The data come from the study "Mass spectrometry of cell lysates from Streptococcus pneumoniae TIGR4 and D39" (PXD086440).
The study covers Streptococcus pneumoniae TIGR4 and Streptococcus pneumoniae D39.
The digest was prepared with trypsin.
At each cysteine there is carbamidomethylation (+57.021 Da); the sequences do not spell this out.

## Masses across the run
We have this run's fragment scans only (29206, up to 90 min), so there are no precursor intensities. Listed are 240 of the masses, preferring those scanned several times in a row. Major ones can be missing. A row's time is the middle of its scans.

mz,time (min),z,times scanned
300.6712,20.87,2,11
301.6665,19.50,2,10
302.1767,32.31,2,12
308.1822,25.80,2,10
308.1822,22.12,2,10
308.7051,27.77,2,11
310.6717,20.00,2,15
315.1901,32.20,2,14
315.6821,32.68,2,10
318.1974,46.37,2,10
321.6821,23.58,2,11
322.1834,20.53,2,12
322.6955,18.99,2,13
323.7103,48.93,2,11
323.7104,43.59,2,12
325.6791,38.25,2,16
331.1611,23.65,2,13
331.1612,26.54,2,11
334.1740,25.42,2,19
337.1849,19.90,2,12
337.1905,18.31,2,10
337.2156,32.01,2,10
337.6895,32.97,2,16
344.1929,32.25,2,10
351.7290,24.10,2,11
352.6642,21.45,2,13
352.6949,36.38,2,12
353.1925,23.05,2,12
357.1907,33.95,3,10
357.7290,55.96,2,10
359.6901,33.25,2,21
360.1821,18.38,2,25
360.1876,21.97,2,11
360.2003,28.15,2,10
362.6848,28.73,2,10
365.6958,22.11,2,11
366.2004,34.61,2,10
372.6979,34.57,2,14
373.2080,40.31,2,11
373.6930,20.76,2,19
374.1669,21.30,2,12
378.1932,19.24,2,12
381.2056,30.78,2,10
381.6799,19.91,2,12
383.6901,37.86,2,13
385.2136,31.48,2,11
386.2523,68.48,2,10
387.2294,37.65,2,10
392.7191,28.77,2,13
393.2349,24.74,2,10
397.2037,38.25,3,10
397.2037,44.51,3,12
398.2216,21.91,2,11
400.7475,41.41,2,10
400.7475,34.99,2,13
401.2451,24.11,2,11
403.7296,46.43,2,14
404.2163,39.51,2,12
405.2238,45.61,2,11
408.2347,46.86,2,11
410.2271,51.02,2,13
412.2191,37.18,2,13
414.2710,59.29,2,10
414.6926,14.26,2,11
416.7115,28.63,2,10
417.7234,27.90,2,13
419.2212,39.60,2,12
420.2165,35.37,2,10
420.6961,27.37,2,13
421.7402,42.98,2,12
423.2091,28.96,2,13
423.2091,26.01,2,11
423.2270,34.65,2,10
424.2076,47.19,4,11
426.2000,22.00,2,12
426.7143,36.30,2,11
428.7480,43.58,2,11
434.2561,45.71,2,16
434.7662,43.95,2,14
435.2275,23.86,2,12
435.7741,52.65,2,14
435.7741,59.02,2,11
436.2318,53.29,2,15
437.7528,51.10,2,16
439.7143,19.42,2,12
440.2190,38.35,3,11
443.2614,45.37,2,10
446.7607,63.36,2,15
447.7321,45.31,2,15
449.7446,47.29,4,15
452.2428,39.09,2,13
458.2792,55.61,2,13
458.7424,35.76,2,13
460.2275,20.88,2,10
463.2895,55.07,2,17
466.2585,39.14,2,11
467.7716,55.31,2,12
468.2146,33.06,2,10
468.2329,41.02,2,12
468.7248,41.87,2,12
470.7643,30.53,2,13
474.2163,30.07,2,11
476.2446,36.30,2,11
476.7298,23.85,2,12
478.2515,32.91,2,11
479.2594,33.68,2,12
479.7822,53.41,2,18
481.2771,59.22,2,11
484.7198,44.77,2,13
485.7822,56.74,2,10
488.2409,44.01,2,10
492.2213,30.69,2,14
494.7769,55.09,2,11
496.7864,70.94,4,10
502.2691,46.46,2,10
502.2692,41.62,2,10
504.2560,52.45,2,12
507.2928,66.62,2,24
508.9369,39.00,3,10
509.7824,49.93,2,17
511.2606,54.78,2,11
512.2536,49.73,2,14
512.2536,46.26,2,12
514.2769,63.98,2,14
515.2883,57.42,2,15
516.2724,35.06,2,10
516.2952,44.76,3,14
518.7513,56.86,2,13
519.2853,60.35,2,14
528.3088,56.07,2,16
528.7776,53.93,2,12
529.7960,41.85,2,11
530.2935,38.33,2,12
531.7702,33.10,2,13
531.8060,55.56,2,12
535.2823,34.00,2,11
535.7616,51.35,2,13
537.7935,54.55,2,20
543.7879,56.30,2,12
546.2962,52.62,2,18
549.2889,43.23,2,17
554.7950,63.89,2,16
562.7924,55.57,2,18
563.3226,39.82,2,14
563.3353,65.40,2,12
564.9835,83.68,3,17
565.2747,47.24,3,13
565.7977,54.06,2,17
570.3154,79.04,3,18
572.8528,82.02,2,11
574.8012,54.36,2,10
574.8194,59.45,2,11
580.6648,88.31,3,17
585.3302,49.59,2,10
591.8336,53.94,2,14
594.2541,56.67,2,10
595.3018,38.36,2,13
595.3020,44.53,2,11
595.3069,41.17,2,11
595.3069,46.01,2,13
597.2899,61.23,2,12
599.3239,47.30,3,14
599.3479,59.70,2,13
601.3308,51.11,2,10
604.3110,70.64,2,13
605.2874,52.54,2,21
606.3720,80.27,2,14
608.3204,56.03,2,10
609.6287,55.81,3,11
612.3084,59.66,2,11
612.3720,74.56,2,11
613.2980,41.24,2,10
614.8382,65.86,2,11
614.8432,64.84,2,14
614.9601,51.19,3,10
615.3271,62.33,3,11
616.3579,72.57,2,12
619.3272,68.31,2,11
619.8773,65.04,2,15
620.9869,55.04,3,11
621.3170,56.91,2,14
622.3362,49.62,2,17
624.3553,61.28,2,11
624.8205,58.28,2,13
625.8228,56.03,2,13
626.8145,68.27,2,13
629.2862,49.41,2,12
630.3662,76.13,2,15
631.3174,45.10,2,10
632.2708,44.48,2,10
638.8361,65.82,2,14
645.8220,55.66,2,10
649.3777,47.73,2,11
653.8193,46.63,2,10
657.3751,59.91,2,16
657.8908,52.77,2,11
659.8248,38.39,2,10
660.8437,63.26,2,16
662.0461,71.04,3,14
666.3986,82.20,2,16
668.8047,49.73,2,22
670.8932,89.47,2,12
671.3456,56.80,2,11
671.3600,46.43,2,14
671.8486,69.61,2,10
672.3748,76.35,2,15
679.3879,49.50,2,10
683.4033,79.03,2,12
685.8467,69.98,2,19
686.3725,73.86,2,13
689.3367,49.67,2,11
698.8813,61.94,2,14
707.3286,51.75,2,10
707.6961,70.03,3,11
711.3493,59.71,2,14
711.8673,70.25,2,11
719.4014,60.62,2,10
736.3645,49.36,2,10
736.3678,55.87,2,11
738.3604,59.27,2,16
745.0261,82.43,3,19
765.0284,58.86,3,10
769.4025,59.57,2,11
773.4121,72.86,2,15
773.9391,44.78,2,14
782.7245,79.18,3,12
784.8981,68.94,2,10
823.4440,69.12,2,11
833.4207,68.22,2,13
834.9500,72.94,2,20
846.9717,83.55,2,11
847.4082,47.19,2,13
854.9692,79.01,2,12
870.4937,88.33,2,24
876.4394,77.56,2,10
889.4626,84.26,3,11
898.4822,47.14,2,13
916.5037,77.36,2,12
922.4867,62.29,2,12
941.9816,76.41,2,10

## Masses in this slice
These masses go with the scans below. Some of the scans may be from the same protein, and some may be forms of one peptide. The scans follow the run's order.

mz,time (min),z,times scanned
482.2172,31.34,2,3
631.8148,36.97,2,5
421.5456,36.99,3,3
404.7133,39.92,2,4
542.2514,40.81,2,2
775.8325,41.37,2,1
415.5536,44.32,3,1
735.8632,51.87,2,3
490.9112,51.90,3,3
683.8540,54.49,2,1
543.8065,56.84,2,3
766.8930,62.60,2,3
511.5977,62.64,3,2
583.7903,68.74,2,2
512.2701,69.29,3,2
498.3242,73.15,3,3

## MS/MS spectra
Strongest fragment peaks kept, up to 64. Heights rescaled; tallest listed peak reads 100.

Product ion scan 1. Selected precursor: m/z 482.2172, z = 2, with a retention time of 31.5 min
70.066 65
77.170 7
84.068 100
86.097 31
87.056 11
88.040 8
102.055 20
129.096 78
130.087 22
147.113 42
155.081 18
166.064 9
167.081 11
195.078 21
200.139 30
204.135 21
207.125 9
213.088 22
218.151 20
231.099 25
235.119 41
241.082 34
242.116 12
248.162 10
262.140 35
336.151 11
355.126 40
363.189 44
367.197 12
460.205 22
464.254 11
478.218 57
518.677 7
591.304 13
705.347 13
Best match: EENIDTDK
Assignment confidence: 99%
Other possibilities: none in contention
Protein: UDP-N-acetylglucosamine 2-epimerase (cps4L, A0A0H2UNJ4)
Assigned peaks:
- imm L/I, 86.097
- imm N, 87.056
- imm D, 88.040
- a1, 102.055
- y1-NH3, 130.087
- y1, 147.113
- a2, 231.099
- b2-H2O, 241.082
- y2, 262.140
- b3-H2O, 355.126
- y3, 363.189
- y4-H2O, 460.205
- y4, 478.218
- y5, 591.304
- y6, 705.347

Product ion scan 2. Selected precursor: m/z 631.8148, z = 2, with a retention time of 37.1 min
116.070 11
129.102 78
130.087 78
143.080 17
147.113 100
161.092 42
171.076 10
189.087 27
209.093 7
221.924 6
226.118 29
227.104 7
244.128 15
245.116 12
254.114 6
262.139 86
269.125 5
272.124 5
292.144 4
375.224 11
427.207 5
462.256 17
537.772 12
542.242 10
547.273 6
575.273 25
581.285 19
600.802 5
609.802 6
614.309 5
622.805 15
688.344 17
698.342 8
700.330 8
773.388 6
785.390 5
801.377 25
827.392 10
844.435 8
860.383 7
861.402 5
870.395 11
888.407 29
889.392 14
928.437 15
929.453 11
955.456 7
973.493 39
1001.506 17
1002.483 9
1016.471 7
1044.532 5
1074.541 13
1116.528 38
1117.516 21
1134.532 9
Best match: TSTERPESLDK
Assignment confidence: 99%
Other possibilities: none in contention
Protein: UDP-N-acetylglucosamine 2-epimerase (cps4L, A0A0H2UNJ4)
Assigned peaks:
- y1-H2O, 129.102
- y1-NH3, 130.087
- y1, 147.113
- a2, 161.092
- b2-H2O, 171.076
- b2, 189.087
- internal-PE-H2O, 209.093
- internal-PE, 227.104
- y2-H2O, 244.128
- y2-NH3, 245.116
- y2, 262.139
- b3-H2O, 272.124
- y3, 375.224
- y4, 462.256
- y9++, 537.772
- internal-PESLD, 542.242
- b5, 575.273
- y10++, 581.285
- precursor-H2O++, 622.805
- y6, 688.344
- b7, 801.377
- b8-H2O, 870.395
- b8, 888.407
- y8, 973.493
- y9, 1074.541
- b10, 1116.528

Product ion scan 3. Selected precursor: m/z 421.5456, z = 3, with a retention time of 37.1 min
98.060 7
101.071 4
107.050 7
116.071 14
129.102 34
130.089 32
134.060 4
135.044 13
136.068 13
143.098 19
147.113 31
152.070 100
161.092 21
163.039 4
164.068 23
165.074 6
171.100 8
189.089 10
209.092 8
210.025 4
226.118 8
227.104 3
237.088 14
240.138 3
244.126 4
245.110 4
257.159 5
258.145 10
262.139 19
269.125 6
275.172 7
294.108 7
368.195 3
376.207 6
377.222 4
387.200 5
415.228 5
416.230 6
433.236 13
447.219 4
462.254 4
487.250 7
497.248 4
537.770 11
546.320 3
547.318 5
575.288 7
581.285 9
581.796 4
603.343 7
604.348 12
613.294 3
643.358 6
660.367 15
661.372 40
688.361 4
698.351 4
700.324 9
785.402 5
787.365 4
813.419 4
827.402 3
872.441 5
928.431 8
Same neutral mass as scan 2, in a different charge state and at about the same time. The peaks in common include scan 2's b2, y1, y2, y4, y6, y9++ and y10++.
Best match: TSTERPESLDK
Assignment confidence: 99%
Other possibilities: none in contention
Protein: UDP-N-acetylglucosamine 2-epimerase (cps4L, A0A0H2UNJ4)
Assigned peaks:
- y1-H2O, 129.102
- y1-NH3, 130.089
- y1, 147.113
- a2, 161.092
- b2, 189.089
- y2-H2O, 244.126
- y2-NH3, 245.110
- y2, 262.139
- internal-TER, 387.200
- y4, 462.254
- y8++, 487.250
- y9++, 537.770
- b5, 575.288
- y10++, 581.285
- y6, 688.361

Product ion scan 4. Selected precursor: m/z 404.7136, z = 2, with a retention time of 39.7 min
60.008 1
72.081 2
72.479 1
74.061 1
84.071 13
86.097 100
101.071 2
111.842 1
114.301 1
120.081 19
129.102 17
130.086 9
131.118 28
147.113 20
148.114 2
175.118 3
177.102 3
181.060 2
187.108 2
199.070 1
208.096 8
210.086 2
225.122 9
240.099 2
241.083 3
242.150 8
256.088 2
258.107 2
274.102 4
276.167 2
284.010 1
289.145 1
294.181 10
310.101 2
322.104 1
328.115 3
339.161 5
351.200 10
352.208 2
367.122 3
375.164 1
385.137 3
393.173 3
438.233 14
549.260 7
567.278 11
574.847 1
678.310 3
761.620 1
Best match: LQESGFK
Assignment confidence: 99%
Other possibilities: none in contention
Protein: UDP-N-acetylglucosamine 2-epimerase (cps4L, A0A0H2UNJ4)
Assigned peaks:
- imm L/I, 86.097
- imm Q, 101.071
- imm F, 120.081
- y1-H2O, 129.102
- y1-NH3, 130.086
- y1, 147.113
- b2-NH3, 225.122
- internal-QE-H2O, 240.099
- b2, 242.150
- internal-QE, 258.107
- internal-ESG, 274.102
- y2, 294.181
- y6-H2O++, 339.161
- y3, 351.200
- y4, 438.233
- y5-H2O, 549.260
- y5, 567.278
- y6-NH3, 678.310

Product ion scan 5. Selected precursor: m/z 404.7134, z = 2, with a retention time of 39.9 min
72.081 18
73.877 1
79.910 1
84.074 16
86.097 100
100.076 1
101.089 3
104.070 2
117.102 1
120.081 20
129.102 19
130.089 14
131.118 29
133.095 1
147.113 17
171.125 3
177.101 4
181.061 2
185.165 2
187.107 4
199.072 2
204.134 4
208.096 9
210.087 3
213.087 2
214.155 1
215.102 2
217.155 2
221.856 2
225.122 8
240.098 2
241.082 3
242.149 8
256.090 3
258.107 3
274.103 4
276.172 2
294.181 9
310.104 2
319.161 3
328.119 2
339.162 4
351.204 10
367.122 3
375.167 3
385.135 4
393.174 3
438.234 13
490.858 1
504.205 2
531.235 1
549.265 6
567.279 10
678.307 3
The same precursor as scan 4 and at about the same time. The peaks in common include that scan's b2, y1, y2, y3, y4 and y5.
Best match: LQESGFK
Assignment confidence: 99%
Other possibilities: none in contention
Protein: UDP-N-acetylglucosamine 2-epimerase (cps4L, A0A0H2UNJ4)
Assigned peaks:
- imm L/I, 86.097
- imm F, 120.081
- y1-H2O, 129.102
- y1-NH3, 130.089
- y1, 147.113
- a2, 214.155
- b2-NH3, 225.122
- internal-QE-H2O, 240.098
- b2, 242.149
- internal-QE, 258.107
- internal-ESG, 274.103
- y2-H2O, 276.172
- y2, 294.181
- y6-H2O++, 339.162
- y3, 351.204
- y4, 438.234
- y5-H2O, 549.265
- y5, 567.279
- y6-NH3, 678.307

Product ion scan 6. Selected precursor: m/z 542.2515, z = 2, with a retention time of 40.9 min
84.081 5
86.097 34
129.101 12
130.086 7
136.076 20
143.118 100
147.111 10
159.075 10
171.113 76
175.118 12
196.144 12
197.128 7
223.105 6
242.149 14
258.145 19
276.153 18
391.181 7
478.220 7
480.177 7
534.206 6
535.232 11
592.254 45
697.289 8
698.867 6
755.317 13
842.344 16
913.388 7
Best match: GLASYGGSDEK
Assignment confidence: 99%
Other possibilities: none in contention
Protein: Choline kinase (pck, A0A0H2ZMW1)
Assigned peaks:
- imm K-NH3, 84.081
- imm L/I, 86.097
- y1-H2O, 129.101
- y1-NH3, 130.086
- imm Y, 136.076
- a2, 143.118
- y1, 147.111
- internal-AS, 159.075
- b2, 171.113
- b3, 242.149
- y2-H2O, 258.145
- y2, 276.153
- y3, 391.181
- y4, 478.220
- y5, 535.232
- y6, 592.254
- y7, 755.317
- y8, 842.344
- y9, 913.388

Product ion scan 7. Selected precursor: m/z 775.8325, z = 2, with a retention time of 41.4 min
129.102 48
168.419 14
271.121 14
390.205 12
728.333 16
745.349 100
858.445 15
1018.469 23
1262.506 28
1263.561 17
Best match: CKDECLPEETNR
Assignment confidence: 85%
Other possibilities: none in contention
Protein: UDP-N-acetylglucosamine 2-epimerase (cps4L, A0A0H2UNJ4)
Assigned peaks:
- b2-H2O, 271.121
- y3, 390.205
- y6-NH3, 728.333
- y6, 745.349
- y7, 858.445
- y8, 1018.469
- b10, 1262.506

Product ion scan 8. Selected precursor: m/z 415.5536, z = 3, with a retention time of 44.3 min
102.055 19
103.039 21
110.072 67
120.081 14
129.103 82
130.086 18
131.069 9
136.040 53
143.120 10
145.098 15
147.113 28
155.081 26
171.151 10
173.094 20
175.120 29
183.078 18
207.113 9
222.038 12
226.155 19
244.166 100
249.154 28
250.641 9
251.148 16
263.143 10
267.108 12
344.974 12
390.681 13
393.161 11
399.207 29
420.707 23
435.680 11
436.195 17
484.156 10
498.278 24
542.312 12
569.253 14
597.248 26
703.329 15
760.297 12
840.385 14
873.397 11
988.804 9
Best match: KYLHECGLPK
Assignment confidence: 90%
Other possibilities: none in contention
Protein: UDP-N-acetylglucosamine 2-epimerase (cps4L, A0A0H2UNJ4)
Assigned peaks:
- imm E, 102.055
- imm H, 110.072
- y1-H2O, 129.103
- y1-NH3, 130.086
- y1, 147.113
- y2-H2O, 226.155
- y2, 244.166
- b4-NH3++, 263.143
- y7++, 420.707
- b7-NH3++, 436.195
- b4, 542.312

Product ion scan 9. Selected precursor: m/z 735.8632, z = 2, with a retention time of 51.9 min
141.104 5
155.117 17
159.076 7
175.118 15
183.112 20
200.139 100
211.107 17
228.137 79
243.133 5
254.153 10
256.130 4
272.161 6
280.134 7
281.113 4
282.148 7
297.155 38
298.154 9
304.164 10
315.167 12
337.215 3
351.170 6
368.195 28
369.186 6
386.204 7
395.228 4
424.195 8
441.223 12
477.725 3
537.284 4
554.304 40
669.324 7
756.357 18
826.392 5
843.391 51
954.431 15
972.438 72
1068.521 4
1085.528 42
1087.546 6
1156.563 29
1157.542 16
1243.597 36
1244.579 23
Best match: NLSAIESSDIHER
Assignment confidence: 99%
Other possibilities: none in contention
Protein: UDP-N-acetylglucosamine 2-epimerase (cps4L, A0A0H2UNJ4)
Assigned peaks:
- internal-SA, 159.076
- y1, 175.118
- a2, 200.139
- b2-NH3, 211.107
- b2, 228.137
- internal-IE, 243.133
- internal-LSA-H2O, 254.153
- internal-LSA, 272.161
- b3-H2O, 297.155
- y2, 304.164
- b3, 315.167
- b4-H2O, 368.195
- b4, 386.204
- y3-NH3, 424.195
- y3, 441.223
- y8-H2O++, 477.725
- y4-NH3, 537.284
- y4, 554.304
- y5, 669.324
- y6, 756.357
- y7, 843.391
- y8-H2O, 954.431
- y8, 972.438
- y9, 1085.528
- y10, 1156.563
- y11, 1243.597

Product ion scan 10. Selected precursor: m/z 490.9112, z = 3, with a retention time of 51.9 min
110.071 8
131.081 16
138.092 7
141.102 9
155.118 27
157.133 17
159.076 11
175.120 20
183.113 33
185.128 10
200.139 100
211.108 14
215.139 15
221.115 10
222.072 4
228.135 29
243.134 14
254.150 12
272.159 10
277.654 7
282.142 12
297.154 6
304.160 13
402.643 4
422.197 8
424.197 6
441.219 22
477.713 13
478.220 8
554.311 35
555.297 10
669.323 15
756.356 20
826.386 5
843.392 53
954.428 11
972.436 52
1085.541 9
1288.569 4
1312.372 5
The same neutral mass as scan 9, at another charge and at about the same time. The peaks in common include scan 9's y2, y3, y4, y5, y6, y7, y8 and y9.
Best match: NLSAIESSDIHER
Assignment confidence: 99%
Other possibilities: none in contention
Protein: UDP-N-acetylglucosamine 2-epimerase (cps4L, A0A0H2UNJ4)
Assigned peaks:
- imm H, 110.071
- internal-SA-CO, 131.081
- internal-AI-CO, 157.133
- internal-SA, 159.076
- y1, 175.120
- internal-AI, 185.128
- a2, 200.139
- b2-NH3, 211.108
- internal-IE-CO, 215.139
- y3++, 221.115
- b2, 228.135
- internal-IE, 243.134
- internal-LSA-H2O, 254.150
- internal-LSA, 272.159
- y4++, 277.654
- b3-H2O, 297.154
- y2, 304.160
- y7++, 422.197
- y3-NH3, 424.197
- y3, 441.219
- y8-H2O++, 477.713
- y4, 554.311
- y5, 669.323
- y6, 756.356
- y7, 843.392
- y8-H2O, 954.428
- y8, 972.436
- y9, 1085.541

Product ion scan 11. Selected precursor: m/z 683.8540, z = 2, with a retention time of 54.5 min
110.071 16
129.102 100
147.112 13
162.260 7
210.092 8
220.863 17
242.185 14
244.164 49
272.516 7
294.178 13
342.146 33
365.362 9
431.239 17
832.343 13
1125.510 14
Best match: IKTDYSDIHFK
Assignment confidence: 90%
Other possibilities: none in contention
Protein: UDP-N-acetylglucosamine 2-epimerase (cps4L, A0A0H2UNJ4)
Assigned peaks:
- imm H, 110.071
- y1-H2O, 129.102
- y1, 147.112
- b2, 242.185
- y2, 294.178
- y3, 431.239
- y9, 1125.510

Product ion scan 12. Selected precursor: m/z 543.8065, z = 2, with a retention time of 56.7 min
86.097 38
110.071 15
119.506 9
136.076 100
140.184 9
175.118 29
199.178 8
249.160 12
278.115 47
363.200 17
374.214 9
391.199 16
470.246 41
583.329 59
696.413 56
Best match: GGYILLSAHR
Assignment confidence: 99%
Other possibilities: none in contention
Protein: UDP-N-acetylglucosamine 2-epimerase (cps4L, A0A0H2UNJ4)
Assigned peaks:
- imm L/I, 86.097
- imm H, 110.071
- imm Y, 136.076
- y1, 175.118
- b3, 278.115
- a4, 363.200
- b4, 391.199
- y4, 470.246
- y5, 583.329
- y6, 696.413

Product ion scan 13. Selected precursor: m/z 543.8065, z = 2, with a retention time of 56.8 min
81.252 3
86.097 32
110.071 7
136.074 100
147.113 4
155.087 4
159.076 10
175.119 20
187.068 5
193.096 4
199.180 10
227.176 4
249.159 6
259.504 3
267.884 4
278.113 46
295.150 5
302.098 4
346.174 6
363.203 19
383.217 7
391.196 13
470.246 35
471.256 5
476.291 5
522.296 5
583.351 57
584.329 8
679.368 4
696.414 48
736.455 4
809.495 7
The same precursor as scan 12 and at about the same time. The peaks in common include that scan's b3, b4, y1, y4 and y6.
Best match: GGYILLSAHR
Assignment confidence: 99%
Other possibilities: none in contention
Protein: UDP-N-acetylglucosamine 2-epimerase (cps4L, A0A0H2UNJ4)
Assigned peaks:
- imm L/I, 86.097
- imm H, 110.071
- imm Y, 136.074
- internal-SA, 159.076
- y1, 175.119
- internal-IL-CO, 199.180
- internal-IL, 227.176
- b3, 278.113
- y2-NH3, 295.150
- a4, 363.203
- y3, 383.217
- b4, 391.196
- y4, 470.246
- y6, 696.414
- y7, 809.495

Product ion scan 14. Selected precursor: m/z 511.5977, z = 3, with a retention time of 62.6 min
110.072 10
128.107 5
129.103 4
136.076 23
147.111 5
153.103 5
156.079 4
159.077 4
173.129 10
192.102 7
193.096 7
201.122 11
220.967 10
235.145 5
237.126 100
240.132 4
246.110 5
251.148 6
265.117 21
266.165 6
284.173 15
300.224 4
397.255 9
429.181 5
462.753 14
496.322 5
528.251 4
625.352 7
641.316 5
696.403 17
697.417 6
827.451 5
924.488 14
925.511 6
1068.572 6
Best match: TYVTGSPMAEVLHK
Assignment confidence: 99%
Other possibilities: none in contention
Protein: UDP-N-acetylglucosamine 2-epimerase (cps4L, A0A0H2UNJ4)
Assigned peaks:
- imm H, 110.072
- y1-H2O, 129.103
- imm Y, 136.076
- y1, 147.111
- internal-TG, 159.077
- internal-VT-CO, 173.129
- internal-VT, 201.122
- a2, 237.126
- internal-TGS, 246.110
- internal-LH, 251.148
- b2, 265.117
- y2, 284.173
- y3, 397.255
- internal-PMAE, 429.181
- y8++, 462.753
- y4, 496.322
- internal-PMAEV, 528.251
- y6, 696.403
- y7, 827.451
- y8, 924.488

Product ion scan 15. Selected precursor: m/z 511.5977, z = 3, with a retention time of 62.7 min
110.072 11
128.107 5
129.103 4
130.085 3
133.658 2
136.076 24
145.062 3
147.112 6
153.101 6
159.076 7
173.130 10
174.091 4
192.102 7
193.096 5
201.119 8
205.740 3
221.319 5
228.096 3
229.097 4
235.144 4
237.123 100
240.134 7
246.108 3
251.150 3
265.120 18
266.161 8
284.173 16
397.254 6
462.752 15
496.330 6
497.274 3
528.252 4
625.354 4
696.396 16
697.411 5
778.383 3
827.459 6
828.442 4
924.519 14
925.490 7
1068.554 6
Same precursor as scan 14 and at about the same time. The peaks in common include that scan's b2, y1, y2, y3, y4, y6, y7 and y8++.
Best match: TYVTGSPMAEVLHK
Assignment confidence: 99%
Other possibilities: none in contention
Protein: UDP-N-acetylglucosamine 2-epimerase (cps4L, A0A0H2UNJ4)
Assigned peaks:
- imm H, 110.072
- y1-H2O, 129.103
- y1-NH3, 130.085
- imm Y, 136.076
- internal-GS, 145.062
- y1, 147.112
- internal-TG, 159.076
- internal-TGS-H2O, 228.096
- a2, 237.123
- internal-TGS, 246.108
- internal-LH, 251.150
- b2, 265.120
- y2-H2O, 266.161
- y2, 284.173
- y3, 397.254
- y8++, 462.752
- y4, 496.330
- internal-PMAEV, 528.252
- y6, 696.396
- y7, 827.459
- y10, 1068.554

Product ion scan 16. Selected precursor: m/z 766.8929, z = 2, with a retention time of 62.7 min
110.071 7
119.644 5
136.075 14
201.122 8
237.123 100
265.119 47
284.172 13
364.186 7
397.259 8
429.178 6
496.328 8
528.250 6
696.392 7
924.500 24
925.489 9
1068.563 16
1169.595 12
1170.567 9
The same neutral mass as scan 14, in a different charge state and at about the same time. The peaks in common include that scan's b2, y2, y3, y4, y6 and y8.
Best match: TYVTGSPMAEVLHK
Assignment confidence: 99%
Other possibilities: none in contention
Protein: UDP-N-acetylglucosamine 2-epimerase (cps4L, A0A0H2UNJ4)
Assigned peaks:
- imm H, 110.071
- imm Y, 136.075
- internal-VT, 201.122
- a2, 237.123
- b2, 265.119
- y2, 284.172
- b3, 364.186
- y3, 397.259
- internal-PMAE, 429.178
- y4, 496.328
- internal-PMAEV, 528.250
- y6, 696.392
- y8, 924.500
- y10, 1068.563
- y11, 1169.595

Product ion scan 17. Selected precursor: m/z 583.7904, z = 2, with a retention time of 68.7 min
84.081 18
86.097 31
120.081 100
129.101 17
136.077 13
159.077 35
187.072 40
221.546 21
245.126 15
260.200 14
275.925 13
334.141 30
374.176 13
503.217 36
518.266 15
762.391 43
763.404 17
Best match: GEFAPFEEIK
Assignment confidence: 90%
Other possibilities: none in contention
Protein: Choline kinase (pck, A0A0H2ZMW1)
Assigned peaks:
- imm K-NH3, 84.081
- imm L/I, 86.097
- imm F, 120.081
- y1-H2O, 129.101
- a2, 159.077
- b2, 187.072
- internal-PF, 245.126
- y2, 260.200
- b3, 334.141
- internal-PFEE, 503.217
- y6, 762.391

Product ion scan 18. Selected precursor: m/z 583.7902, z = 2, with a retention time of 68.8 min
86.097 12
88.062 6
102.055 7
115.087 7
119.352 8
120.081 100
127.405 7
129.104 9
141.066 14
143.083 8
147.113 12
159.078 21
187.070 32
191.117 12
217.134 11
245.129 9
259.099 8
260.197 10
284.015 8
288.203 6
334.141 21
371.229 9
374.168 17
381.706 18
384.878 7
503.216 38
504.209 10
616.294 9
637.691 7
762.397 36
Same precursor as scan 17 and at about the same time. Recurring here: scan 17's b2, b3, y2 and y6.
Best match: GEFAPFEEIK
Assignment confidence: 99%
Other possibilities: none in contention
Protein: Choline kinase (pck, A0A0H2ZMW1)
Assigned peaks:
- imm L/I, 86.097
- imm E, 102.055
- imm F, 120.081
- y1-H2O, 129.104
- y1, 147.113
- a2, 159.078
- b2, 187.070
- internal-PF-CO, 217.134
- internal-PF, 245.129
- y2, 260.197
- b3, 334.141
- y3-H2O, 371.229
- internal-PFE, 374.168
- y6++, 381.706
- internal-PFEE, 503.216
- internal-PFEEI, 616.294
- y6, 762.397

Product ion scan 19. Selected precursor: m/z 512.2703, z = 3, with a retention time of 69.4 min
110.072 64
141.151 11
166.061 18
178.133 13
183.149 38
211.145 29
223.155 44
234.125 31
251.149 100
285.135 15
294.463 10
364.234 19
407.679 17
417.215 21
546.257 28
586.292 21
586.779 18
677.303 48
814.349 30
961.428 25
Best match: LHIPIFHMEAGNR
Assignment confidence: 99%
Other possibilities: none in contention
Protein: UDP-N-acetylglucosamine 2-epimerase (cps4L, A0A0H2UNJ4)
Assigned peaks:
- imm H, 110.072
- internal-IP-CO, 183.149
- internal-IP, 211.145
- a2, 223.155
- b2, 251.149
- internal-FH, 285.135
- b3, 364.234
- y7++, 407.679
- y4, 417.215
- y5, 546.257
- y10++, 586.292
- y6, 677.303
- y7, 814.349
- y8, 961.428

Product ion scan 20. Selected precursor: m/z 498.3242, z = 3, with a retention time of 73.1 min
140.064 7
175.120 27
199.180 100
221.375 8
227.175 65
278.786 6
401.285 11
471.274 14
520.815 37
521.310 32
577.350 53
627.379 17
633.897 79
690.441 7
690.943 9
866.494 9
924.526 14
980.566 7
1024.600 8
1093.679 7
Best match: LLIIVGTRPEIIR
Assignment confidence: 99%
Other possibilities: none in contention
Protein: UDP-N-acetylglucosamine 2-epimerase (cps4L, A0A0H2UNJ4)
Assigned peaks:
- y1, 175.120
- a2, 199.180
- b2, 227.175
- y3, 401.285
- y8++, 471.274
- y9++, 520.815
- y10++, 577.350
- y5, 627.379
- y11++, 633.897
- y12++, 690.441
- y12++ isotope, 690.943
- y8-NH3, 924.526

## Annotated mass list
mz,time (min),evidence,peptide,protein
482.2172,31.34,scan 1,EENIDTDK,cps4L
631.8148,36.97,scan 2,TSTERPESLDK,cps4L
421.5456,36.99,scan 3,TSTERPESLDK,cps4L
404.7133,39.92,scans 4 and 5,LQESGFK,cps4L
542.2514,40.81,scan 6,GLASYGGSDEK,pck
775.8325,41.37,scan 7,CKDECLPEETNR,cps4L
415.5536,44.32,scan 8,KYLHECGLPK,cps4L
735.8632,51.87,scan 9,NLSAIESSDIHER,cps4L
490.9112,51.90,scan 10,NLSAIESSDIHER,cps4L
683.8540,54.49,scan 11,IKTDYSDIHFK,cps4L
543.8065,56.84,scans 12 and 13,GGYILLSAHR,cps4L
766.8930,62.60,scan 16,TYVTGSPMAEVLHK,cps4L
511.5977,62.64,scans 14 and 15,TYVTGSPMAEVLHK,cps4L
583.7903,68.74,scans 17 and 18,GEFAPFEEIK,pck
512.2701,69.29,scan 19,LHIPIFHMEAGNR,cps4L
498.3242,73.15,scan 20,LLIIVGTRPEIIR,cps4L

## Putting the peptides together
- Scans 1, 2, 3, 4, 5, 7, 8, 9, 10, 11, 12, 13, 14, 15, 16, 19 and 20: 11 peptides of UDP-N-acetylglucosamine 2-epimerase (cps4L, A0A0H2UNJ4). These scans cover residues 3-13, 20-32, 124-148, 167-176, 179-205, 211-228, 260-266 and 320-330 of its 394 residues.
- Scans 6, 17 and 18: 2 peptides of Choline kinase (pck, A0A0H2ZMW1). These scans cover residues 125-134 and 279-289 of its 289 residues.